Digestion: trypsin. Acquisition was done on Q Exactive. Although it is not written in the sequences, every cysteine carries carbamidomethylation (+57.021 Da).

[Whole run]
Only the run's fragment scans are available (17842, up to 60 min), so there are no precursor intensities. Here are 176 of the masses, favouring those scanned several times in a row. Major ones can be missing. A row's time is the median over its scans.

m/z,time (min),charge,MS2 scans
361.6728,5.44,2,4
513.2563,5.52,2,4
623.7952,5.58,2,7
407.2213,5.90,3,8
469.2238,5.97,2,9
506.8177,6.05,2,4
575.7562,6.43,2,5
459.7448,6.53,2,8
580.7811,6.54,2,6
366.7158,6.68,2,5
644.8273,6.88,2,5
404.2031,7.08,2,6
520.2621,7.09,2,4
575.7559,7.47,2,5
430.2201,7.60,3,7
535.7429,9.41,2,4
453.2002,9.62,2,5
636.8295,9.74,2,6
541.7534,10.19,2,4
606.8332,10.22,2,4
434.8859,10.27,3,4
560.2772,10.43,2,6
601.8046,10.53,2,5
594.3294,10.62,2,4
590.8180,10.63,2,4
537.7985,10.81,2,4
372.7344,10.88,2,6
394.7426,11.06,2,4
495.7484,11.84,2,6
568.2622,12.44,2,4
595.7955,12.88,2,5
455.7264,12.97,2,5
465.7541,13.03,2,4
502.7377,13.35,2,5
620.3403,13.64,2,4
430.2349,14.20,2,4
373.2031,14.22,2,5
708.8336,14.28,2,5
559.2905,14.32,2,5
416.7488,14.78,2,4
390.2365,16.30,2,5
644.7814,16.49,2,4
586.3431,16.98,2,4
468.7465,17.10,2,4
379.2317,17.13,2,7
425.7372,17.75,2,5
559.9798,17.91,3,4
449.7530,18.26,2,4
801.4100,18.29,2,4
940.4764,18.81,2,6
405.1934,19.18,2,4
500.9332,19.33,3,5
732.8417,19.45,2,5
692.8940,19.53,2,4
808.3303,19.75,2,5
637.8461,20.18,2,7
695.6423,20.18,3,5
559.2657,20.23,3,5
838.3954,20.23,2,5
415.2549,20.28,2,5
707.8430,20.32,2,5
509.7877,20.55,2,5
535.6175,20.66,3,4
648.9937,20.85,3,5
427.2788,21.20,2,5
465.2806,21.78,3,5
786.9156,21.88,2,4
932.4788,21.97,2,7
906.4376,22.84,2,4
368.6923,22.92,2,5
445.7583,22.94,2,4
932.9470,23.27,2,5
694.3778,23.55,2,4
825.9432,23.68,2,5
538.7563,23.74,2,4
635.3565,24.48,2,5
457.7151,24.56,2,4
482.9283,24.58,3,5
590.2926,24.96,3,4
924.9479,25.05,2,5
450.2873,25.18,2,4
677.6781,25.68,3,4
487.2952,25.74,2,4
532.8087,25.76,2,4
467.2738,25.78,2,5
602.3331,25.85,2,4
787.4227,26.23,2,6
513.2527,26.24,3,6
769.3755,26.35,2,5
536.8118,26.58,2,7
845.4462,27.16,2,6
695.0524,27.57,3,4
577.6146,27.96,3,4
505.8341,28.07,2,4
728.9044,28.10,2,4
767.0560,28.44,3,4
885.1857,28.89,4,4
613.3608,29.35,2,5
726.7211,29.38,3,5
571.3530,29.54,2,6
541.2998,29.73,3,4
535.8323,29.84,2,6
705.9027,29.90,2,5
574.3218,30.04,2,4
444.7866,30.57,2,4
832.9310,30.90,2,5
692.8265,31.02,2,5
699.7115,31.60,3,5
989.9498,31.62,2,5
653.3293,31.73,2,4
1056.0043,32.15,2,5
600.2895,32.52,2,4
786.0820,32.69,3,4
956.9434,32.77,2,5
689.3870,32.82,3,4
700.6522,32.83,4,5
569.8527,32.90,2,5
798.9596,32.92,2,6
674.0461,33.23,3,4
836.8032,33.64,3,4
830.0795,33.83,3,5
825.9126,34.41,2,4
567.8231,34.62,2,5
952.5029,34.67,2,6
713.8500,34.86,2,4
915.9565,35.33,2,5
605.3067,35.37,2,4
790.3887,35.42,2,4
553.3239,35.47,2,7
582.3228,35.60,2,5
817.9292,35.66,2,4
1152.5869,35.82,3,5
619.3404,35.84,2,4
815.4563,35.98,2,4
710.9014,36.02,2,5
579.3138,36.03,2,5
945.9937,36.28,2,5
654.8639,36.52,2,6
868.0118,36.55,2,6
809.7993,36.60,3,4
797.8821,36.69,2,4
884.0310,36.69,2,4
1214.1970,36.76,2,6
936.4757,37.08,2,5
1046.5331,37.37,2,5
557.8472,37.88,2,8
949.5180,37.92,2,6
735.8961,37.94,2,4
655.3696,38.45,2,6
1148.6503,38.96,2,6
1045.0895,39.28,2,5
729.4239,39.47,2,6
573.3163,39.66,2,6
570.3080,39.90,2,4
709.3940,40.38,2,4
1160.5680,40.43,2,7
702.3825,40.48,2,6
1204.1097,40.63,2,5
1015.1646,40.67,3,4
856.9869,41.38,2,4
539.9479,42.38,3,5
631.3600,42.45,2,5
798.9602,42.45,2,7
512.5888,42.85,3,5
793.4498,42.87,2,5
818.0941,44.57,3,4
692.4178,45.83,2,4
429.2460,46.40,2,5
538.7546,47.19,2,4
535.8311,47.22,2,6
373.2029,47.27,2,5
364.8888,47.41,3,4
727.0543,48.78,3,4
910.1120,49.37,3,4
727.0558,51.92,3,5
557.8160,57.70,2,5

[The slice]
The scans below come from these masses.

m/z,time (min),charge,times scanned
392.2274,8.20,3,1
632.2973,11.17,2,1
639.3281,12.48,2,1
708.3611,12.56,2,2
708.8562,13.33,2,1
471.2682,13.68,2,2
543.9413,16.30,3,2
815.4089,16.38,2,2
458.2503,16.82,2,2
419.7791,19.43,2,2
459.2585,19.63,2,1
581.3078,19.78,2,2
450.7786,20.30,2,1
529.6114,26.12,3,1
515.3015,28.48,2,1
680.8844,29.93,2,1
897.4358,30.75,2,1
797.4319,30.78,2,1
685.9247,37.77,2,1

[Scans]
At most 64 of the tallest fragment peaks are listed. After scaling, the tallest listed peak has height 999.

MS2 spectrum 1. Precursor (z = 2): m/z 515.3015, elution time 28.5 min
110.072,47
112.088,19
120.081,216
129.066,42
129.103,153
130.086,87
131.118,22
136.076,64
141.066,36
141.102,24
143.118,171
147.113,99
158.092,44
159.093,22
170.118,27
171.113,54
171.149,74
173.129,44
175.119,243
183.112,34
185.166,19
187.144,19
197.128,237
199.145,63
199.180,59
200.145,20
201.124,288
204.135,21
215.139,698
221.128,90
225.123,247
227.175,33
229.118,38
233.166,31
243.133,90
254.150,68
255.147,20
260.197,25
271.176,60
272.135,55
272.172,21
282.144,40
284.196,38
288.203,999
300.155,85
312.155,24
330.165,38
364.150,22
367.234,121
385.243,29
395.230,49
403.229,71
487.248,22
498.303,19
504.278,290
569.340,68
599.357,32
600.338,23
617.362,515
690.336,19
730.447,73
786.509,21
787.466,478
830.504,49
Assignments:
175.119 y1 +R
288.203 y2 +L
403.229 y3 +D
504.278 y4 +T
617.362 y5 +L
730.447 y6 +L
787.466 y7 +G
243.133 b2 +EI
300.155 b3 +G
158.092 y1-NH3
271.176 y2-NH3
487.248 y4-NH3
599.357 y5-H2O
600.338 y5-NH3
225.123 b2-H2O
282.144 b3-H2O
395.230 b4-H2O
215.139 a2
143.118 int IG-CO
171.113 int IG
199.180 int LL-CO
201.124 int DL-CO
227.175 int LL
229.118 int DL
284.196 int IGL
312.155 int LTD-H2O
330.165 int LTD
385.243 int GLLT
112.088 imm(R-NH3)
Possible peptides:
1. EIGLLTDLR (0.99)

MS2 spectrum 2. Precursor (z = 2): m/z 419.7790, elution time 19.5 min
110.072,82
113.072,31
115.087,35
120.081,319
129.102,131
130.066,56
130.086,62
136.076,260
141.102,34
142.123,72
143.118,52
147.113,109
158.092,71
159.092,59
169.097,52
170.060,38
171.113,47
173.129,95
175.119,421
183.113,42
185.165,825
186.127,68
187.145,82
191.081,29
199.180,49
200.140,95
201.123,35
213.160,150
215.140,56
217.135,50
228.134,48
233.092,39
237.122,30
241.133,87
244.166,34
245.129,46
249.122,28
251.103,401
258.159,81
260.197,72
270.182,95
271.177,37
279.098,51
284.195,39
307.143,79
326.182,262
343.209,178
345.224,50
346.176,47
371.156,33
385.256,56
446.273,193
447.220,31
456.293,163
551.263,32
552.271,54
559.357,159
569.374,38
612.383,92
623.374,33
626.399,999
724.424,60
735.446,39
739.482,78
Assignments: none made
Possible peptides: no reliable match

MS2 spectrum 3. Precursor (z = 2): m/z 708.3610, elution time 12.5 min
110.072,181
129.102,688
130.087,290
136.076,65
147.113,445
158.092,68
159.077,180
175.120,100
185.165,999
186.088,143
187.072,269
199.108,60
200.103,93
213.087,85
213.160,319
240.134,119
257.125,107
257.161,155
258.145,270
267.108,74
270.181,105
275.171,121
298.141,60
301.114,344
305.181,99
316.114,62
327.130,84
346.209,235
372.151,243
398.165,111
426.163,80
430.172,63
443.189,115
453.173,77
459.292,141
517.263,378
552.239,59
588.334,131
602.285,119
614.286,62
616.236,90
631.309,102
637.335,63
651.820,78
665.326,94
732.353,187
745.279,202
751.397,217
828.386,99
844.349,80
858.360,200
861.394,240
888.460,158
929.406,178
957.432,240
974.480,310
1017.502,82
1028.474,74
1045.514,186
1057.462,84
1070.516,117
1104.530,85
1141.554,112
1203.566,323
Assignments:
147.113 y1 +K
275.171 y2 +Q
346.209 y3 +A
459.292 y4 +I
588.334 y5 +E
751.397 y6 +Y
888.460 y7 +H
1017.502 y8 +E
1203.566 y10 +GE
602.285 y10++
651.820 y11++ +V
213.160 b2 +IV
270.181 b3 +G
665.326 b6 +EEH
828.386 b7 +Y
957.432 b8 +E
1070.516 b9 +I
1141.554 b10 +A
129.102 y1-H2O
130.087 y1-NH3
257.161 y2-H2O
258.145 y2-NH3
185.165 a2
637.335 a6
159.077 int GE-CO
187.072 int GE
200.103 int AQ
267.108 int EH
316.114 int GEE
430.172 int EHY
453.173 int GEEH
110.072 imm(H)
136.076 imm(Y)
Possible peptides:
1. IVGEEHYEIAQK (0.99)

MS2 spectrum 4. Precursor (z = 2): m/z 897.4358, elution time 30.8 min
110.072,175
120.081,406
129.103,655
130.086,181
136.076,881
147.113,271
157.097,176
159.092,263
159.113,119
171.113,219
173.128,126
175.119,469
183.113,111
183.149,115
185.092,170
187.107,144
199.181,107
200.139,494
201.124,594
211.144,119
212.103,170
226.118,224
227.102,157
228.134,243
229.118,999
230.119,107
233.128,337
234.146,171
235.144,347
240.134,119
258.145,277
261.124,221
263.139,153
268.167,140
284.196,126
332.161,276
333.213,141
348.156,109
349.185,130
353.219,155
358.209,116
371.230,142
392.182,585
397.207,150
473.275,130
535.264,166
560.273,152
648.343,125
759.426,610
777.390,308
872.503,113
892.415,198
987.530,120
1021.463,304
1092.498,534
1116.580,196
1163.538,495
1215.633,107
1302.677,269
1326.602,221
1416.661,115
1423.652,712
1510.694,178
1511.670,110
Assignments:
175.119 y1 +R
349.185 y3 +SS
535.264 y4 +W
648.343 y5 +I
777.390 y6 +E
892.415 y7 +D
1021.463 y8 +E
1092.498 y9 +A
1163.538 y10 +A
1326.602 y11 +Y
1423.652 y12 +P
1510.694 y13 +S
171.113 b2 +LG
284.196 b3 +I
371.230 b4 +S
332.161 y3-NH3
353.219 b4-H2O
240.134 int GIS-H2O
258.145 int GIS
348.156 int SPY
136.076 imm(Y)
159.092 imm(W)
Possible peptides:
1. LGISPYAAEDEIWSSR (0.99)

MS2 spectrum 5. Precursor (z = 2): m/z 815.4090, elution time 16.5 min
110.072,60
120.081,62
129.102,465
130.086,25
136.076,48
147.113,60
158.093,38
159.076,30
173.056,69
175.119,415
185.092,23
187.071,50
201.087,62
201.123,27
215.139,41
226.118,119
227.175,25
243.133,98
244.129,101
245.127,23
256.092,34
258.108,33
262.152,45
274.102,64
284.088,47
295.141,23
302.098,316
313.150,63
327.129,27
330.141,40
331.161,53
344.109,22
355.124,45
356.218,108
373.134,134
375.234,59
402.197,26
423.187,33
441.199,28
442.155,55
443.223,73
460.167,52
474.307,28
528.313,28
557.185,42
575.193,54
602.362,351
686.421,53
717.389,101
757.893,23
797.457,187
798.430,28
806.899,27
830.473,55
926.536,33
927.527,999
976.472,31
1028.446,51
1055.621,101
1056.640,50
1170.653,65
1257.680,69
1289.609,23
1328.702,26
Assignments:
175.119 y1 +R
262.152 y2 +S
375.234 y3 +L
474.307 y4 +V
602.362 y6 +GA
717.389 y7 +D
830.473 y8 +I
927.527 y9 +P
1055.621 y10 +K
528.313 y10++
1170.653 y11 +D
1257.680 y12 +S
757.893 y15++ +GEA
173.056 b2 +DG
302.098 b3 +E
373.134 b4 +A
460.167 b5 +S
575.193 b6 +D
1028.446 b10
158.093 y1-NH3
245.127 y2-NH3
284.088 b3-H2O
355.124 b4-H2O
442.155 b5-H2O
557.185 b6-H2O
274.102 a3
806.899 precursor-NH3++
159.076 int AS
187.071 int GE
201.087 int EA
201.123 int LS
244.129 int DK
258.108 int GEA
313.150 int SDK-H2O
331.161 int SDK
402.197 int ASDK
Possible peptides:
1. DGEASDKPIDGAVLSR (0.99)

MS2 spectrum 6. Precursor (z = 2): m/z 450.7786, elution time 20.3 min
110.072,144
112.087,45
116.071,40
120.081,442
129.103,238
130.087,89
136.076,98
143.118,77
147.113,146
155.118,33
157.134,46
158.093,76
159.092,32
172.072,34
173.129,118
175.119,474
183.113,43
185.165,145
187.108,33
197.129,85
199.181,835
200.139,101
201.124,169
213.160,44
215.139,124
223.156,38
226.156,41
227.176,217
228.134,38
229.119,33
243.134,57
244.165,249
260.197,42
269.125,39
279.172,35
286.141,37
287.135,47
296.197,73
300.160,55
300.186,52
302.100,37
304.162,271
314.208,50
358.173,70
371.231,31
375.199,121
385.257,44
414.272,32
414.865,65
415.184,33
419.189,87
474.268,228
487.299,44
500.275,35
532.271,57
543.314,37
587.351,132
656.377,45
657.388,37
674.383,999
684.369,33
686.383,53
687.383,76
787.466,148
Assignments:
175.119 y1 +R
304.162 y2 +E
375.199 y3 +A
474.268 y4 +V
587.351 y5 +L
674.383 y6 +S
787.466 y7 +L
227.176 b2 +LL
314.208 b3 +S
158.093 y1-NH3
287.135 y2-NH3
358.173 y3-NH3
656.377 y6-H2O
296.197 b3-H2O
199.181 a2
173.129 int LS-CO
183.113 int LS-H2O
185.165 int LV-CO
201.124 int LS
213.160 int LV
371.231 int SLVA
112.087 imm(R-NH3)
Possible peptides:
1. LLSLVAER (0.99)

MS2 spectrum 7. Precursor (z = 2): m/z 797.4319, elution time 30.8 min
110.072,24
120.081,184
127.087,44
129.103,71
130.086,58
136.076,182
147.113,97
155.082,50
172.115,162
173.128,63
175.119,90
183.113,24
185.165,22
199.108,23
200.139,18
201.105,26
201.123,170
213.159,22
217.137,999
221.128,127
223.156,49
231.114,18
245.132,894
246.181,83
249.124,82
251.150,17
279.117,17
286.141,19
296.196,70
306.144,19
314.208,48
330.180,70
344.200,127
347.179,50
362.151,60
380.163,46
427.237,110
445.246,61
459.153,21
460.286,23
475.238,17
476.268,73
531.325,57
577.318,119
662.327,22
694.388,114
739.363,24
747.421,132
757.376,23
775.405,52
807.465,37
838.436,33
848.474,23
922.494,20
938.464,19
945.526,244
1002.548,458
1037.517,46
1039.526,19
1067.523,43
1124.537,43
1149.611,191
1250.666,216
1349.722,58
Assignments:
147.113 y1 +K
246.181 y2 +V
476.268 y4 +TE
577.318 y5 +T
747.421 y7 +GL
848.474 y8 +T
945.526 y9 +P
1002.548 y10 +G
1149.611 y11 +F
1250.666 y12 +T
1349.722 y13 +V
245.132 b2 +ML
344.200 b3 +V
445.246 b4 +T
129.103 y1-H2O
130.086 y1-NH3
427.237 b4-H2O
217.137 a2
127.087 int GP-CO
155.082 int GP
173.128 int VT-CO
183.113 int VT-H2O
185.165 int LV-CO
199.108 int PT
201.123 int VT
213.159 int LV
221.128 int TF-CO
231.114 int TF-H2O
249.124 int TF
296.196 int LVT-H2O
306.144 int TFG
314.208 int LVT
120.081 imm(F)
Possible peptides:
1. MLVTFGPTGLTTEVK (0.99)

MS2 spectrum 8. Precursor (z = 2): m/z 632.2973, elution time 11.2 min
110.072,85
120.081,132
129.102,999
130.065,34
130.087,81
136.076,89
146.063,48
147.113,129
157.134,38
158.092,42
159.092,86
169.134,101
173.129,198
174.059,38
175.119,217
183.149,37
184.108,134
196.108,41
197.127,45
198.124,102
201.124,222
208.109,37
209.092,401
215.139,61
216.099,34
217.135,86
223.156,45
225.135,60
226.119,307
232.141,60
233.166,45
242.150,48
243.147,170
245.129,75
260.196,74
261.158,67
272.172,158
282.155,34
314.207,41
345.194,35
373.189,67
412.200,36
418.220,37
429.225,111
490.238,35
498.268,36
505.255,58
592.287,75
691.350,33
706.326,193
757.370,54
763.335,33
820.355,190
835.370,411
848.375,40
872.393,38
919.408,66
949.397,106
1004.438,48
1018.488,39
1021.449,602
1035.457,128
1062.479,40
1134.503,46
Assignments:
175.119 y1 +R
232.141 y2 +G
418.220 y3 +W
505.255 y4 +S
592.287 y5 +S
706.326 y6 +N
835.370 y7 +E
1021.449 y8 +W
243.147 b2 +NK
429.225 b3 +W
158.092 y1-NH3
225.135 b2-H2O
226.119 b2-NH3
412.200 b3-NH3
159.092 imm(W)
Possible peptides:
1. NKWENSSWGR (0.99)

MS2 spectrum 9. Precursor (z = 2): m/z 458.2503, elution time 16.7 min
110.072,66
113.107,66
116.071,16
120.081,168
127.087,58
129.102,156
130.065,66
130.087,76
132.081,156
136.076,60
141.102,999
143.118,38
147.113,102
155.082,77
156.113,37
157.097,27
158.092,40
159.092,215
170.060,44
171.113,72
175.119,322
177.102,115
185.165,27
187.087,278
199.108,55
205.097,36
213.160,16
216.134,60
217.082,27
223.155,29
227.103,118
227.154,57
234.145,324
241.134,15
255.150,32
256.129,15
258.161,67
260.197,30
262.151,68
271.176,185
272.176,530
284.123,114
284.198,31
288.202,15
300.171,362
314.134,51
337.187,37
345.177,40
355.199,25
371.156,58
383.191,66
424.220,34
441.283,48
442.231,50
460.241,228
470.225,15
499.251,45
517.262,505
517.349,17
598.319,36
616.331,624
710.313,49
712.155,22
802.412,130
Assignments:
147.113 y1 +K
234.145 y2 +S
460.241 y4 +PE
517.262 y5 +G
616.331 y6 +V
802.412 y7 +W
300.171 b2 +LW
129.102 y1-H2O
130.087 y1-NH3
216.134 y2-H2O
345.177 y3-H2O
442.231 y4-H2O
499.251 y5-H2O
598.319 y6-H2O
272.176 a2
127.087 int GP-CO
155.082 int GP
157.097 int VG
199.108 int PE-CO
217.082 int ES
227.103 int PE
284.123 int GPE
314.134 int PES
371.156 int GPES
383.191 int VGPE
159.092 imm(W)
Possible peptides:
1. LWVGPESK (0.99)

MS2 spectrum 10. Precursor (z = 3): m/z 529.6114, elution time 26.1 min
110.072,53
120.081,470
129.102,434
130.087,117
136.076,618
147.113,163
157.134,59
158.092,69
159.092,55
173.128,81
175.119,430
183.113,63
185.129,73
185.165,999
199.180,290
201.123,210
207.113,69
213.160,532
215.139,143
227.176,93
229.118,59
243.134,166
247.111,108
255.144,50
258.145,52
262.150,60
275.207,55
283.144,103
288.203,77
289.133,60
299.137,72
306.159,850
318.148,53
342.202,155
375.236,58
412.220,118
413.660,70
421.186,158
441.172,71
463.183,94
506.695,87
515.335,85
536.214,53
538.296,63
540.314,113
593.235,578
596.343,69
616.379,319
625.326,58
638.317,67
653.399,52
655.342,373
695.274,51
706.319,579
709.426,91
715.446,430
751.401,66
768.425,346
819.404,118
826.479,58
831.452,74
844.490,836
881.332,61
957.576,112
Assignments:
175.119 y1 +R
306.159 y2 +M
421.186 y3 +D
536.214 y4 +D
593.235 y5 +G
706.319 y6 +L
819.404 y7 +L
229.118 b2 +DL
655.342 b6
768.425 b7 +I
158.092 y1-NH3
289.133 y2-NH3
262.150 b5-H2O++
638.317 b6-NH3
751.401 b7-NH3
201.123 a2
299.137 int PSN
412.220 int PSNI
Possible peptides:
1. DLKPSNILLGDDMR (0.99)

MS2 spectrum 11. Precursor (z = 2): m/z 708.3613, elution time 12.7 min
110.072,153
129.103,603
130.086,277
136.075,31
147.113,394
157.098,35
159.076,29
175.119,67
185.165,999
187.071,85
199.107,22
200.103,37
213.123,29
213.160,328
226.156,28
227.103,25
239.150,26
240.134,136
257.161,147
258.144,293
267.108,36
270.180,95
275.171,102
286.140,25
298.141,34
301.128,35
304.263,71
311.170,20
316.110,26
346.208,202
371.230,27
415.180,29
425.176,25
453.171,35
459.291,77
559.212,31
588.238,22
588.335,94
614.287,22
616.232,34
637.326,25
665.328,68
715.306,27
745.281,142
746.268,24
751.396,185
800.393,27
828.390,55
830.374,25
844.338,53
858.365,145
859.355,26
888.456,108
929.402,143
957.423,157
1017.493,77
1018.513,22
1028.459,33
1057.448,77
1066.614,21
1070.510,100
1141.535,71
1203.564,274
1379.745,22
The same precursor as scan 3 and at about the same time. Recurring here: that scan's y2, y3, y4, y5, y6, y7, y8 and y10.
Assignments:
147.113 y1 +K
275.171 y2 +Q
346.208 y3 +A
459.291 y4 +I
588.335 y5 +E
751.396 y6 +Y
888.456 y7 +H
1017.493 y8 +E
1203.564 y10 +GE
213.160 b2 +IV
270.180 b3 +G
665.328 b6 +EEH
828.390 b7 +Y
957.423 b8 +E
1070.510 b9 +I
1141.535 b10 +A
129.103 y1-H2O
130.086 y1-NH3
257.161 y2-H2O
258.144 y2-NH3
185.165 a2
637.326 a6
800.393 a7
157.098 int VG
159.076 int GE-CO
187.071 int GE
200.103 int AQ
267.108 int EH
286.140 int VGE
301.128 int HY
316.110 int GEE
415.180 int VGEE
453.171 int GEEH
559.212 int EEHY
110.072 imm(H)
136.075 imm(Y)
Possible peptides:
1. IVGEEHYEIAQK (0.99)

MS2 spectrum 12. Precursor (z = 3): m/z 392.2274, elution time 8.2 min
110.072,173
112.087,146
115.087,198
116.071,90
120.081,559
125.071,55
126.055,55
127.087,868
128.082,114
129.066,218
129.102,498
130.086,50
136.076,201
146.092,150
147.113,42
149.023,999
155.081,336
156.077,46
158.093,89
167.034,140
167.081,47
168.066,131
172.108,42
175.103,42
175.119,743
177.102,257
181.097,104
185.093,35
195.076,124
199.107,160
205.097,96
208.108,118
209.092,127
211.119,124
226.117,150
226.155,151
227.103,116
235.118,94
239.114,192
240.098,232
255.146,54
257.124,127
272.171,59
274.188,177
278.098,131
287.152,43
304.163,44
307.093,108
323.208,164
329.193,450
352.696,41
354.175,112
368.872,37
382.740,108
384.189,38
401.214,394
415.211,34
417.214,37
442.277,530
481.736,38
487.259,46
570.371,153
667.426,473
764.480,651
Assignments:
175.119 y1 +R
272.171 y2 +P
329.193 y3 +G
442.277 y4 +L
570.371 y5 +K
667.426 y6 +P
764.480 y7 +P
382.740 y7++
155.081 b2 +GP
158.093 y1-NH3
127.087 a2
255.146 a3
323.208 int PPK
354.175 int PQQ
112.087 imm(R-NH3)
Possible peptides:
1. GPQQPPKLGPR (0.99)

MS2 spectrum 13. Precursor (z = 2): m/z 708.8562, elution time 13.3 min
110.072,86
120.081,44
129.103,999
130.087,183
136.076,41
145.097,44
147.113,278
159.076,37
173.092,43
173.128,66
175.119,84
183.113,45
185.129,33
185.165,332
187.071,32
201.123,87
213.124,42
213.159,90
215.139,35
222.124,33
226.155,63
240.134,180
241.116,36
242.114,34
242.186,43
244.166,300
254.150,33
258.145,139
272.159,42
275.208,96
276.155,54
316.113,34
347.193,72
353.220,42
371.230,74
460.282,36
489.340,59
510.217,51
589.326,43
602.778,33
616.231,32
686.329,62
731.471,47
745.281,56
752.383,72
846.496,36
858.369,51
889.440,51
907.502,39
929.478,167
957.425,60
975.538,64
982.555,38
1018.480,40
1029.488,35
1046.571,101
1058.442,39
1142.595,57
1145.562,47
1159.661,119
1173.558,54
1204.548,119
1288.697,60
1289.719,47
Against scan 11, the neutral mass is about 0.99 Da heavier. The peaks in common include scan 11's b2, b8 and y1. Shifted by that mass: that scan's y2 to 276.155, y3 to 347.193, y4 to 460.282, y6 to 752.383, y7 to 889.440.
Assignments:
147.113 y1 +K
276.155 y2 +Q(deam)
347.193 y3 +A
460.282 y4 +I
752.383 y6 +YE
889.440 y7 +H
1018.480 y8 +E
1204.548 y10 +GE
602.778 y10++
213.159 b2 +IV
957.425 b8
129.103 y1-H2O
130.087 y1-NH3
258.145 y2-H2O
185.165 a2
242.186 a3
316.113 int GEE
110.072 imm(H)
136.076 imm(Y)
Possible peptides:
1. IVGEEHYEIAQ(deam)K (0.99)

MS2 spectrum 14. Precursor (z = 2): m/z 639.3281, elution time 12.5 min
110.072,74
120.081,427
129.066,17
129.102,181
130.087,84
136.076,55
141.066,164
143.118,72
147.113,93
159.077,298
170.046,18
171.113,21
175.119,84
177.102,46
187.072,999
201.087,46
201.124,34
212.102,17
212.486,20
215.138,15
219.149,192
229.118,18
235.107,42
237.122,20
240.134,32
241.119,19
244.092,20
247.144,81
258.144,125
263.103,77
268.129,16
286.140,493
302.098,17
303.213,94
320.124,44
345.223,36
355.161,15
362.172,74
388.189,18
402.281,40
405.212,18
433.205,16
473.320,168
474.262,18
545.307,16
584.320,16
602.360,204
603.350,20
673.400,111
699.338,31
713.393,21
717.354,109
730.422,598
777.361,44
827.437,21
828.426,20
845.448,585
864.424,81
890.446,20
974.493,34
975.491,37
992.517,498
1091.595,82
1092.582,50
Assignments:
147.113 y1 +K
303.213 y2 +R
402.281 y3 +V
473.320 y4 +A
602.360 y5 +E
673.400 y6 +A
730.422 y7 +G
845.448 y8 +D
992.517 y9 +F
1091.595 y10 +V
187.072 b2 +GE
286.140 b3 +V
433.205 b4 +F
129.102 y1-H2O
130.087 y1-NH3
713.393 y7-NH3
827.437 y8-H2O
828.426 y8-NH3
975.491 y9-NH3
268.129 b3-H2O
159.077 a2
258.144 a3
405.212 a4
129.066 int GA
143.118 int AV-CO
171.113 int AV
201.087 int AE
201.124 int EV-CO
219.149 int VF-CO
229.118 int EV
235.107 int FD-CO
244.092 int DGA
247.144 int VF
263.103 int FD
320.124 int FDG
362.172 int VFD
120.081 imm(F)
Possible peptides:
1. GEVFDGAEAVRK (0.99)

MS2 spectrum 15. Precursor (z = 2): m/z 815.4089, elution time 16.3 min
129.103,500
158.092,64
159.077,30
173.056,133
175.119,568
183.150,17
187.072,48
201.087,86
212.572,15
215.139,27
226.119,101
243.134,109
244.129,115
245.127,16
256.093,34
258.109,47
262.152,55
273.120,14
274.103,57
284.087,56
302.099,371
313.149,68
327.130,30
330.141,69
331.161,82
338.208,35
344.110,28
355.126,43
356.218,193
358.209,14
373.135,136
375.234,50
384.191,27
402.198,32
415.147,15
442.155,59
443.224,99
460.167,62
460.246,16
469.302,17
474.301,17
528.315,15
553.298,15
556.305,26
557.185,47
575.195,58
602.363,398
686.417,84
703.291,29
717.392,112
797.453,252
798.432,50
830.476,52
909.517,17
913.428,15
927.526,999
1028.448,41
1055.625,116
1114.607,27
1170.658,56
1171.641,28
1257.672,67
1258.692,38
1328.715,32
Same precursor as scan 5 and at about the same time. Shared peaks include that scan's y6, y7, y8, y9, y10, y10++, y11 and y12.
Assignments:
175.119 y1 +R
262.152 y2 +S
375.234 y3 +L
474.301 y4 +V
602.363 y6 +GA
717.392 y7 +D
830.476 y8 +I
927.526 y9 +P
1055.625 y10 +K
528.315 y10++
1170.658 y11 +D
1257.672 y12 +S
1328.715 y13 +A
173.056 b2 +DG
302.099 b3 +E
373.135 b4 +A
460.167 b5 +S
575.195 b6 +D
703.291 b7 +K
913.428 b9 +PI
1028.448 b10 +D
158.092 y1-NH3
245.127 y2-NH3
358.209 y3-NH3
909.517 y9-H2O
284.087 b3-H2O
355.126 b4-H2O
442.155 b5-H2O
557.185 b6-H2O
274.103 a3
159.077 int AS
187.072 int GE
201.087 int EA
244.129 int DK
258.109 int GEA
313.149 int SDK-H2O
331.161 int SDK
402.198 int ASDK
553.298 int PIDGAV
Possible peptides:
1. DGEASDKPIDGAVLSR (0.99)

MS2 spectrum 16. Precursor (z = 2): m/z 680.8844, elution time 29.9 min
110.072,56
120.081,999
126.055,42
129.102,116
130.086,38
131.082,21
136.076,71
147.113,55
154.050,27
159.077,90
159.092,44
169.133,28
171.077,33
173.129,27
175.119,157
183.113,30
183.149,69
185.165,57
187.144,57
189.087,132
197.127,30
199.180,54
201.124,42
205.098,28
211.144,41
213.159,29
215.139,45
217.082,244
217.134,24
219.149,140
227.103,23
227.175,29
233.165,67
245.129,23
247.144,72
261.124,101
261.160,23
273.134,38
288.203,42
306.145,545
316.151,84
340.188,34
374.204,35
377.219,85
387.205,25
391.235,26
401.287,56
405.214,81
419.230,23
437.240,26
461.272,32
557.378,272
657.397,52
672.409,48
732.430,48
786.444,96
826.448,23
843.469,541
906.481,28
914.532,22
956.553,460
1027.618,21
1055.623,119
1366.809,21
Assignments:
175.119 y1 +R
288.203 y2 +L
401.287 y3 +L
557.378 y5 +GV
672.409 y6 +D
786.444 y7 +N
843.469 y8 +G
956.553 y9 +L
1055.623 y10 +V
159.077 b2 +TG
306.145 b3 +F
405.214 b4 +V
826.448 y8-NH3
387.205 b4-H2O
131.082 a2
377.219 a4
185.165 int VL-CO
199.180 int LL-CO
205.098 int GF
213.159 int VL
219.149 int FV-CO
227.175 int LL
247.144 int FV
120.081 imm(F)
Possible peptides:
1. TGFVLGNDGVLLR (0.99)

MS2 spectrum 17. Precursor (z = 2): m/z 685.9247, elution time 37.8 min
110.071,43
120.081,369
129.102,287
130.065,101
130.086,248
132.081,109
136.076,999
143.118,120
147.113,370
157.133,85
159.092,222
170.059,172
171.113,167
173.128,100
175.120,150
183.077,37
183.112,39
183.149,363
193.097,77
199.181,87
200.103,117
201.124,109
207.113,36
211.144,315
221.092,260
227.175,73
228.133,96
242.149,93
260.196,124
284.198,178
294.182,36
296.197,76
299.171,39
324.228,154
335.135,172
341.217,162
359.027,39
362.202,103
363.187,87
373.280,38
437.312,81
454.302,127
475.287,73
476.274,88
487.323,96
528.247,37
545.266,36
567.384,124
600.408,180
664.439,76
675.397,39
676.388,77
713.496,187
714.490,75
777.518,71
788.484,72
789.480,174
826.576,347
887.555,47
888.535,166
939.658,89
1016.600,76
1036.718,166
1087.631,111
Assignments:
147.113 y1 +K
260.196 y2 +I
373.280 y3 +L
487.323 y4 +N
600.408 y5 +L
713.496 y6 +I
826.576 y7 +I
939.658 y8 +I
1036.718 y9 +P
221.092 b2 +YG
335.135 b3 +N
545.266 b5 +PI
129.102 y1-H2O
130.086 y1-NH3
528.247 b5-NH3
193.097 a2
324.228 int PII
341.217 int ILN
437.312 int PIII
454.302 int IILN
664.439 int PIIILN
136.076 imm(Y)
Possible peptides:
1. YGNPIIILNLIK (0.99)

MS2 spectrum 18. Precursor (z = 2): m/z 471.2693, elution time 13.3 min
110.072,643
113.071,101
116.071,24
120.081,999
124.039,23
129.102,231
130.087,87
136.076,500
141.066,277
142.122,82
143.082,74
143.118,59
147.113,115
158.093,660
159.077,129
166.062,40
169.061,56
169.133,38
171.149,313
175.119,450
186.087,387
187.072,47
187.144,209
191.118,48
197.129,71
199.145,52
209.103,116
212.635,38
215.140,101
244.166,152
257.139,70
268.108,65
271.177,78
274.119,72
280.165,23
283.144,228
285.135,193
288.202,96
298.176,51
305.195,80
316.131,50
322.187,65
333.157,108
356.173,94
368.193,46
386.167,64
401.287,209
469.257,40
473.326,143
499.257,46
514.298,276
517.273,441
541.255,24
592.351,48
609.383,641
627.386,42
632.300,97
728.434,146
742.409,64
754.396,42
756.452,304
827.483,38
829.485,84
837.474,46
Assignments:
175.119 y1 +R
288.202 y2 +I
401.287 y3 +L
609.383 y5 +HA
305.195 y5++
756.452 y6 +F
827.483 y7 +A
186.087 b2 +NA
333.157 b3 +F
541.255 b5 +HA
271.177 y2-NH3
592.351 y5-NH3
169.061 b2-NH3
316.131 b3-NH3
158.093 a2
209.103 int HA
257.139 int FH-CO
285.135 int FH
322.187 int HAL
356.173 int AFH
469.257 int FHAL
110.072 imm(H)
120.081 imm(F)
Possible peptides:
1. NAFHALIR (0.99)

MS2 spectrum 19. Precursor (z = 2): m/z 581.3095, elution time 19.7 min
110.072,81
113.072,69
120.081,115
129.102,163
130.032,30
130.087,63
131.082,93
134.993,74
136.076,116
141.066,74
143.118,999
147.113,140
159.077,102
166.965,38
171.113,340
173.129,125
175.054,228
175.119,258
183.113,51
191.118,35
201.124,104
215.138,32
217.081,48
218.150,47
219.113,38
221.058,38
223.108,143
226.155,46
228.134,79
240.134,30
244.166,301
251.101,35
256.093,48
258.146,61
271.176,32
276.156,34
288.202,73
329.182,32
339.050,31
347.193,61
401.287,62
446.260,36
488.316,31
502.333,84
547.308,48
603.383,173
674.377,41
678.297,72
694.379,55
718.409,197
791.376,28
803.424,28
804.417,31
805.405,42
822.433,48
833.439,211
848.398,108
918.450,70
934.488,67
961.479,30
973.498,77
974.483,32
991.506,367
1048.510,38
Assignments:
175.119 y1 +R
288.202 y2 +I
401.287 y3 +L
502.333 y4 +T
603.383 y5 +T
718.409 y6 +D
833.439 y7 +D
934.488 y8 +T
991.506 y9 +G
171.113 b2 +GL
228.134 b3 +G
329.182 b4 +T
271.176 y2-NH3
973.498 y9-H2O
974.483 y9-NH3
143.118 a2
131.082 int GT-CO
141.066 int GT-H2O
159.077 int GT
215.138 int TL
217.081 int TD
Possible peptides:
1. GLGTDDTTLIR (0.99)

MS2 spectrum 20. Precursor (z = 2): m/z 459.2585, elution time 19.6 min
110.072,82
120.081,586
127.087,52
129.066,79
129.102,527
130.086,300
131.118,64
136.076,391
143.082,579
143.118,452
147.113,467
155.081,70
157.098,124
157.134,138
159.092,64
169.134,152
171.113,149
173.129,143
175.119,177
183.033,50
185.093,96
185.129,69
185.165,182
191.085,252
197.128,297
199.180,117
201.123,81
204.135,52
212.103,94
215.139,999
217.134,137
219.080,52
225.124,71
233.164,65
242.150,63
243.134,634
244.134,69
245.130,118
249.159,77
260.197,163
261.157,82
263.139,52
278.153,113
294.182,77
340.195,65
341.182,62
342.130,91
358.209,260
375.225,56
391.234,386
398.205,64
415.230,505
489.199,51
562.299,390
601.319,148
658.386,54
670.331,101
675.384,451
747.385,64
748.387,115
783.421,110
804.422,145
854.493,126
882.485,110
Assignments:
147.113 y1 +K
261.157 y2 +N
358.209 y3 +P
415.230 y4 +G
562.299 y5 +F
675.384 y6 +I
804.422 y7 +E
243.134 b2 +LE
129.102 y1-H2O
130.086 y1-NH3
340.195 y3-H2O
341.182 y3-NH3
398.205 y4-NH3
225.124 b2-H2O
215.139 a2
127.087 int GP-CO
155.081 int GP
212.103 int PN
120.081 imm(F)
Possible peptides:
1. LEIFGPNK (0.50)
2. IEIFGPNK (0.50)
Leucine and isoleucine cannot be told apart here.

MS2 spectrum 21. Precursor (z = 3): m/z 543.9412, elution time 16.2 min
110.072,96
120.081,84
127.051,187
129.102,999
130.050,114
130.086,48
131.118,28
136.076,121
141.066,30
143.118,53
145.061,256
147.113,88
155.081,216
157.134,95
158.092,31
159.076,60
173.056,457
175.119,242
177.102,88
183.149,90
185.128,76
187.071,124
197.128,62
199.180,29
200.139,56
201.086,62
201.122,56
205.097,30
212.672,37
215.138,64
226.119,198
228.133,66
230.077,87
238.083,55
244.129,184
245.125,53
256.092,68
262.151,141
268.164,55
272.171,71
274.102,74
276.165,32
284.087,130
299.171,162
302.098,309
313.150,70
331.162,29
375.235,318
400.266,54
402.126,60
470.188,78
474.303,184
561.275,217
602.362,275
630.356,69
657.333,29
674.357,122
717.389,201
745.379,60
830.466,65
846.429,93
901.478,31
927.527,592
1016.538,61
The same neutral mass as scan 15, in a different charge state and at about the same time. The peaks in common include that scan's y1, y2, y3, y4, y6, y7, y8 and y9.
Assignments:
175.119 y1 +R
262.151 y2 +S
375.235 y3 +L
474.303 y4 +V
602.362 y6 +GA
717.389 y7 +D
830.466 y8 +I
927.527 y9 +P
173.056 b2 +DG
302.098 b3 +E
158.092 y1-NH3
245.125 y2-NH3
284.087 b3-H2O
145.061 a2
274.102 a3
141.066 int AS-H2O
159.076 int AS
187.071 int GE
201.086 int EA
201.122 int LS
228.133 int GAV
244.129 int DK
313.150 int SDK-H2O
331.162 int SDK
Possible peptides:
1. DGEASDKPIDGAVLSR (0.99)

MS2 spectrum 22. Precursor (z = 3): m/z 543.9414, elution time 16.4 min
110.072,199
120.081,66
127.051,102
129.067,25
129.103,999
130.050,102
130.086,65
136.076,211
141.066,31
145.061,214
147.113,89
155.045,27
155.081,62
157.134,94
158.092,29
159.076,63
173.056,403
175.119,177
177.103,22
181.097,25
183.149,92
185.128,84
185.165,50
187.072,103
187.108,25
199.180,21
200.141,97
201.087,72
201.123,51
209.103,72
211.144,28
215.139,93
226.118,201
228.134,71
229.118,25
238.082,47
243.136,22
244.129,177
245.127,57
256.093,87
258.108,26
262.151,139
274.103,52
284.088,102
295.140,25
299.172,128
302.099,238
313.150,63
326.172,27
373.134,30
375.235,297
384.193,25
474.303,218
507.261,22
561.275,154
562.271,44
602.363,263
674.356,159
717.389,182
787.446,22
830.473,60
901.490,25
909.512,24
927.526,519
The same precursor as scan 21 and at about the same time. Recurring here: scan 21's y1, y2, y3, y4, y6, y7, y8 and y9.
Assignments:
175.119 y1 +R
262.151 y2 +S
375.235 y3 +L
474.303 y4 +V
602.363 y6 +GA
717.389 y7 +D
830.473 y8 +I
927.526 y9 +P
173.056 b2 +DG
302.099 b3 +E
373.134 b4 +A
158.092 y1-NH3
245.127 y2-NH3
909.512 y9-H2O
155.045 b2-H2O
284.088 b3-H2O
145.061 a2
274.103 a3
129.067 int GA
141.066 int AS-H2O
159.076 int AS
183.149 int PI-CO
187.072 int GE
201.087 int EA
201.123 int LS
211.144 int PI
228.134 int GAV
229.118 int ID
244.129 int DK
258.108 int GEA
326.172 int PID
Possible peptides:
1. DGEASDKPIDGAVLSR (0.99)

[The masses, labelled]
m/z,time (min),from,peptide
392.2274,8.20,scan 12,GPQQPPKLGPR
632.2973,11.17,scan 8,NKWENSSWGR
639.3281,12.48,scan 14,GEVFDGAEAVRK
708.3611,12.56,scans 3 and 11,IVGEEHYEIAQK
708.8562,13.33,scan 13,IVGEEHYEIAQ(deam)K
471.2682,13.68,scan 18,NAFHALIR
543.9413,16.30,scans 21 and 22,DGEASDKPIDGAVLSR
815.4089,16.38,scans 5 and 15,DGEASDKPIDGAVLSR
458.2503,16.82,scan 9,LWVGPESK
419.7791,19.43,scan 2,unknown
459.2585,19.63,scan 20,LEIFGPNK (I or L uncertain)
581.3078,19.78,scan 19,GLGTDDTTLIR
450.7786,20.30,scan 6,LLSLVAER
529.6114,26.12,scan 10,DLKPSNILLGDDMR
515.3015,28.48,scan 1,EIGLLTDLR
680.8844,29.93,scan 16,TGFVLGNDGVLLR
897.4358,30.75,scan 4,LGISPYAAEDEIWSSR
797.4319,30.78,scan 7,MLVTFGPTGLTTEVK
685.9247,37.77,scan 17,YGNPIIILNLIK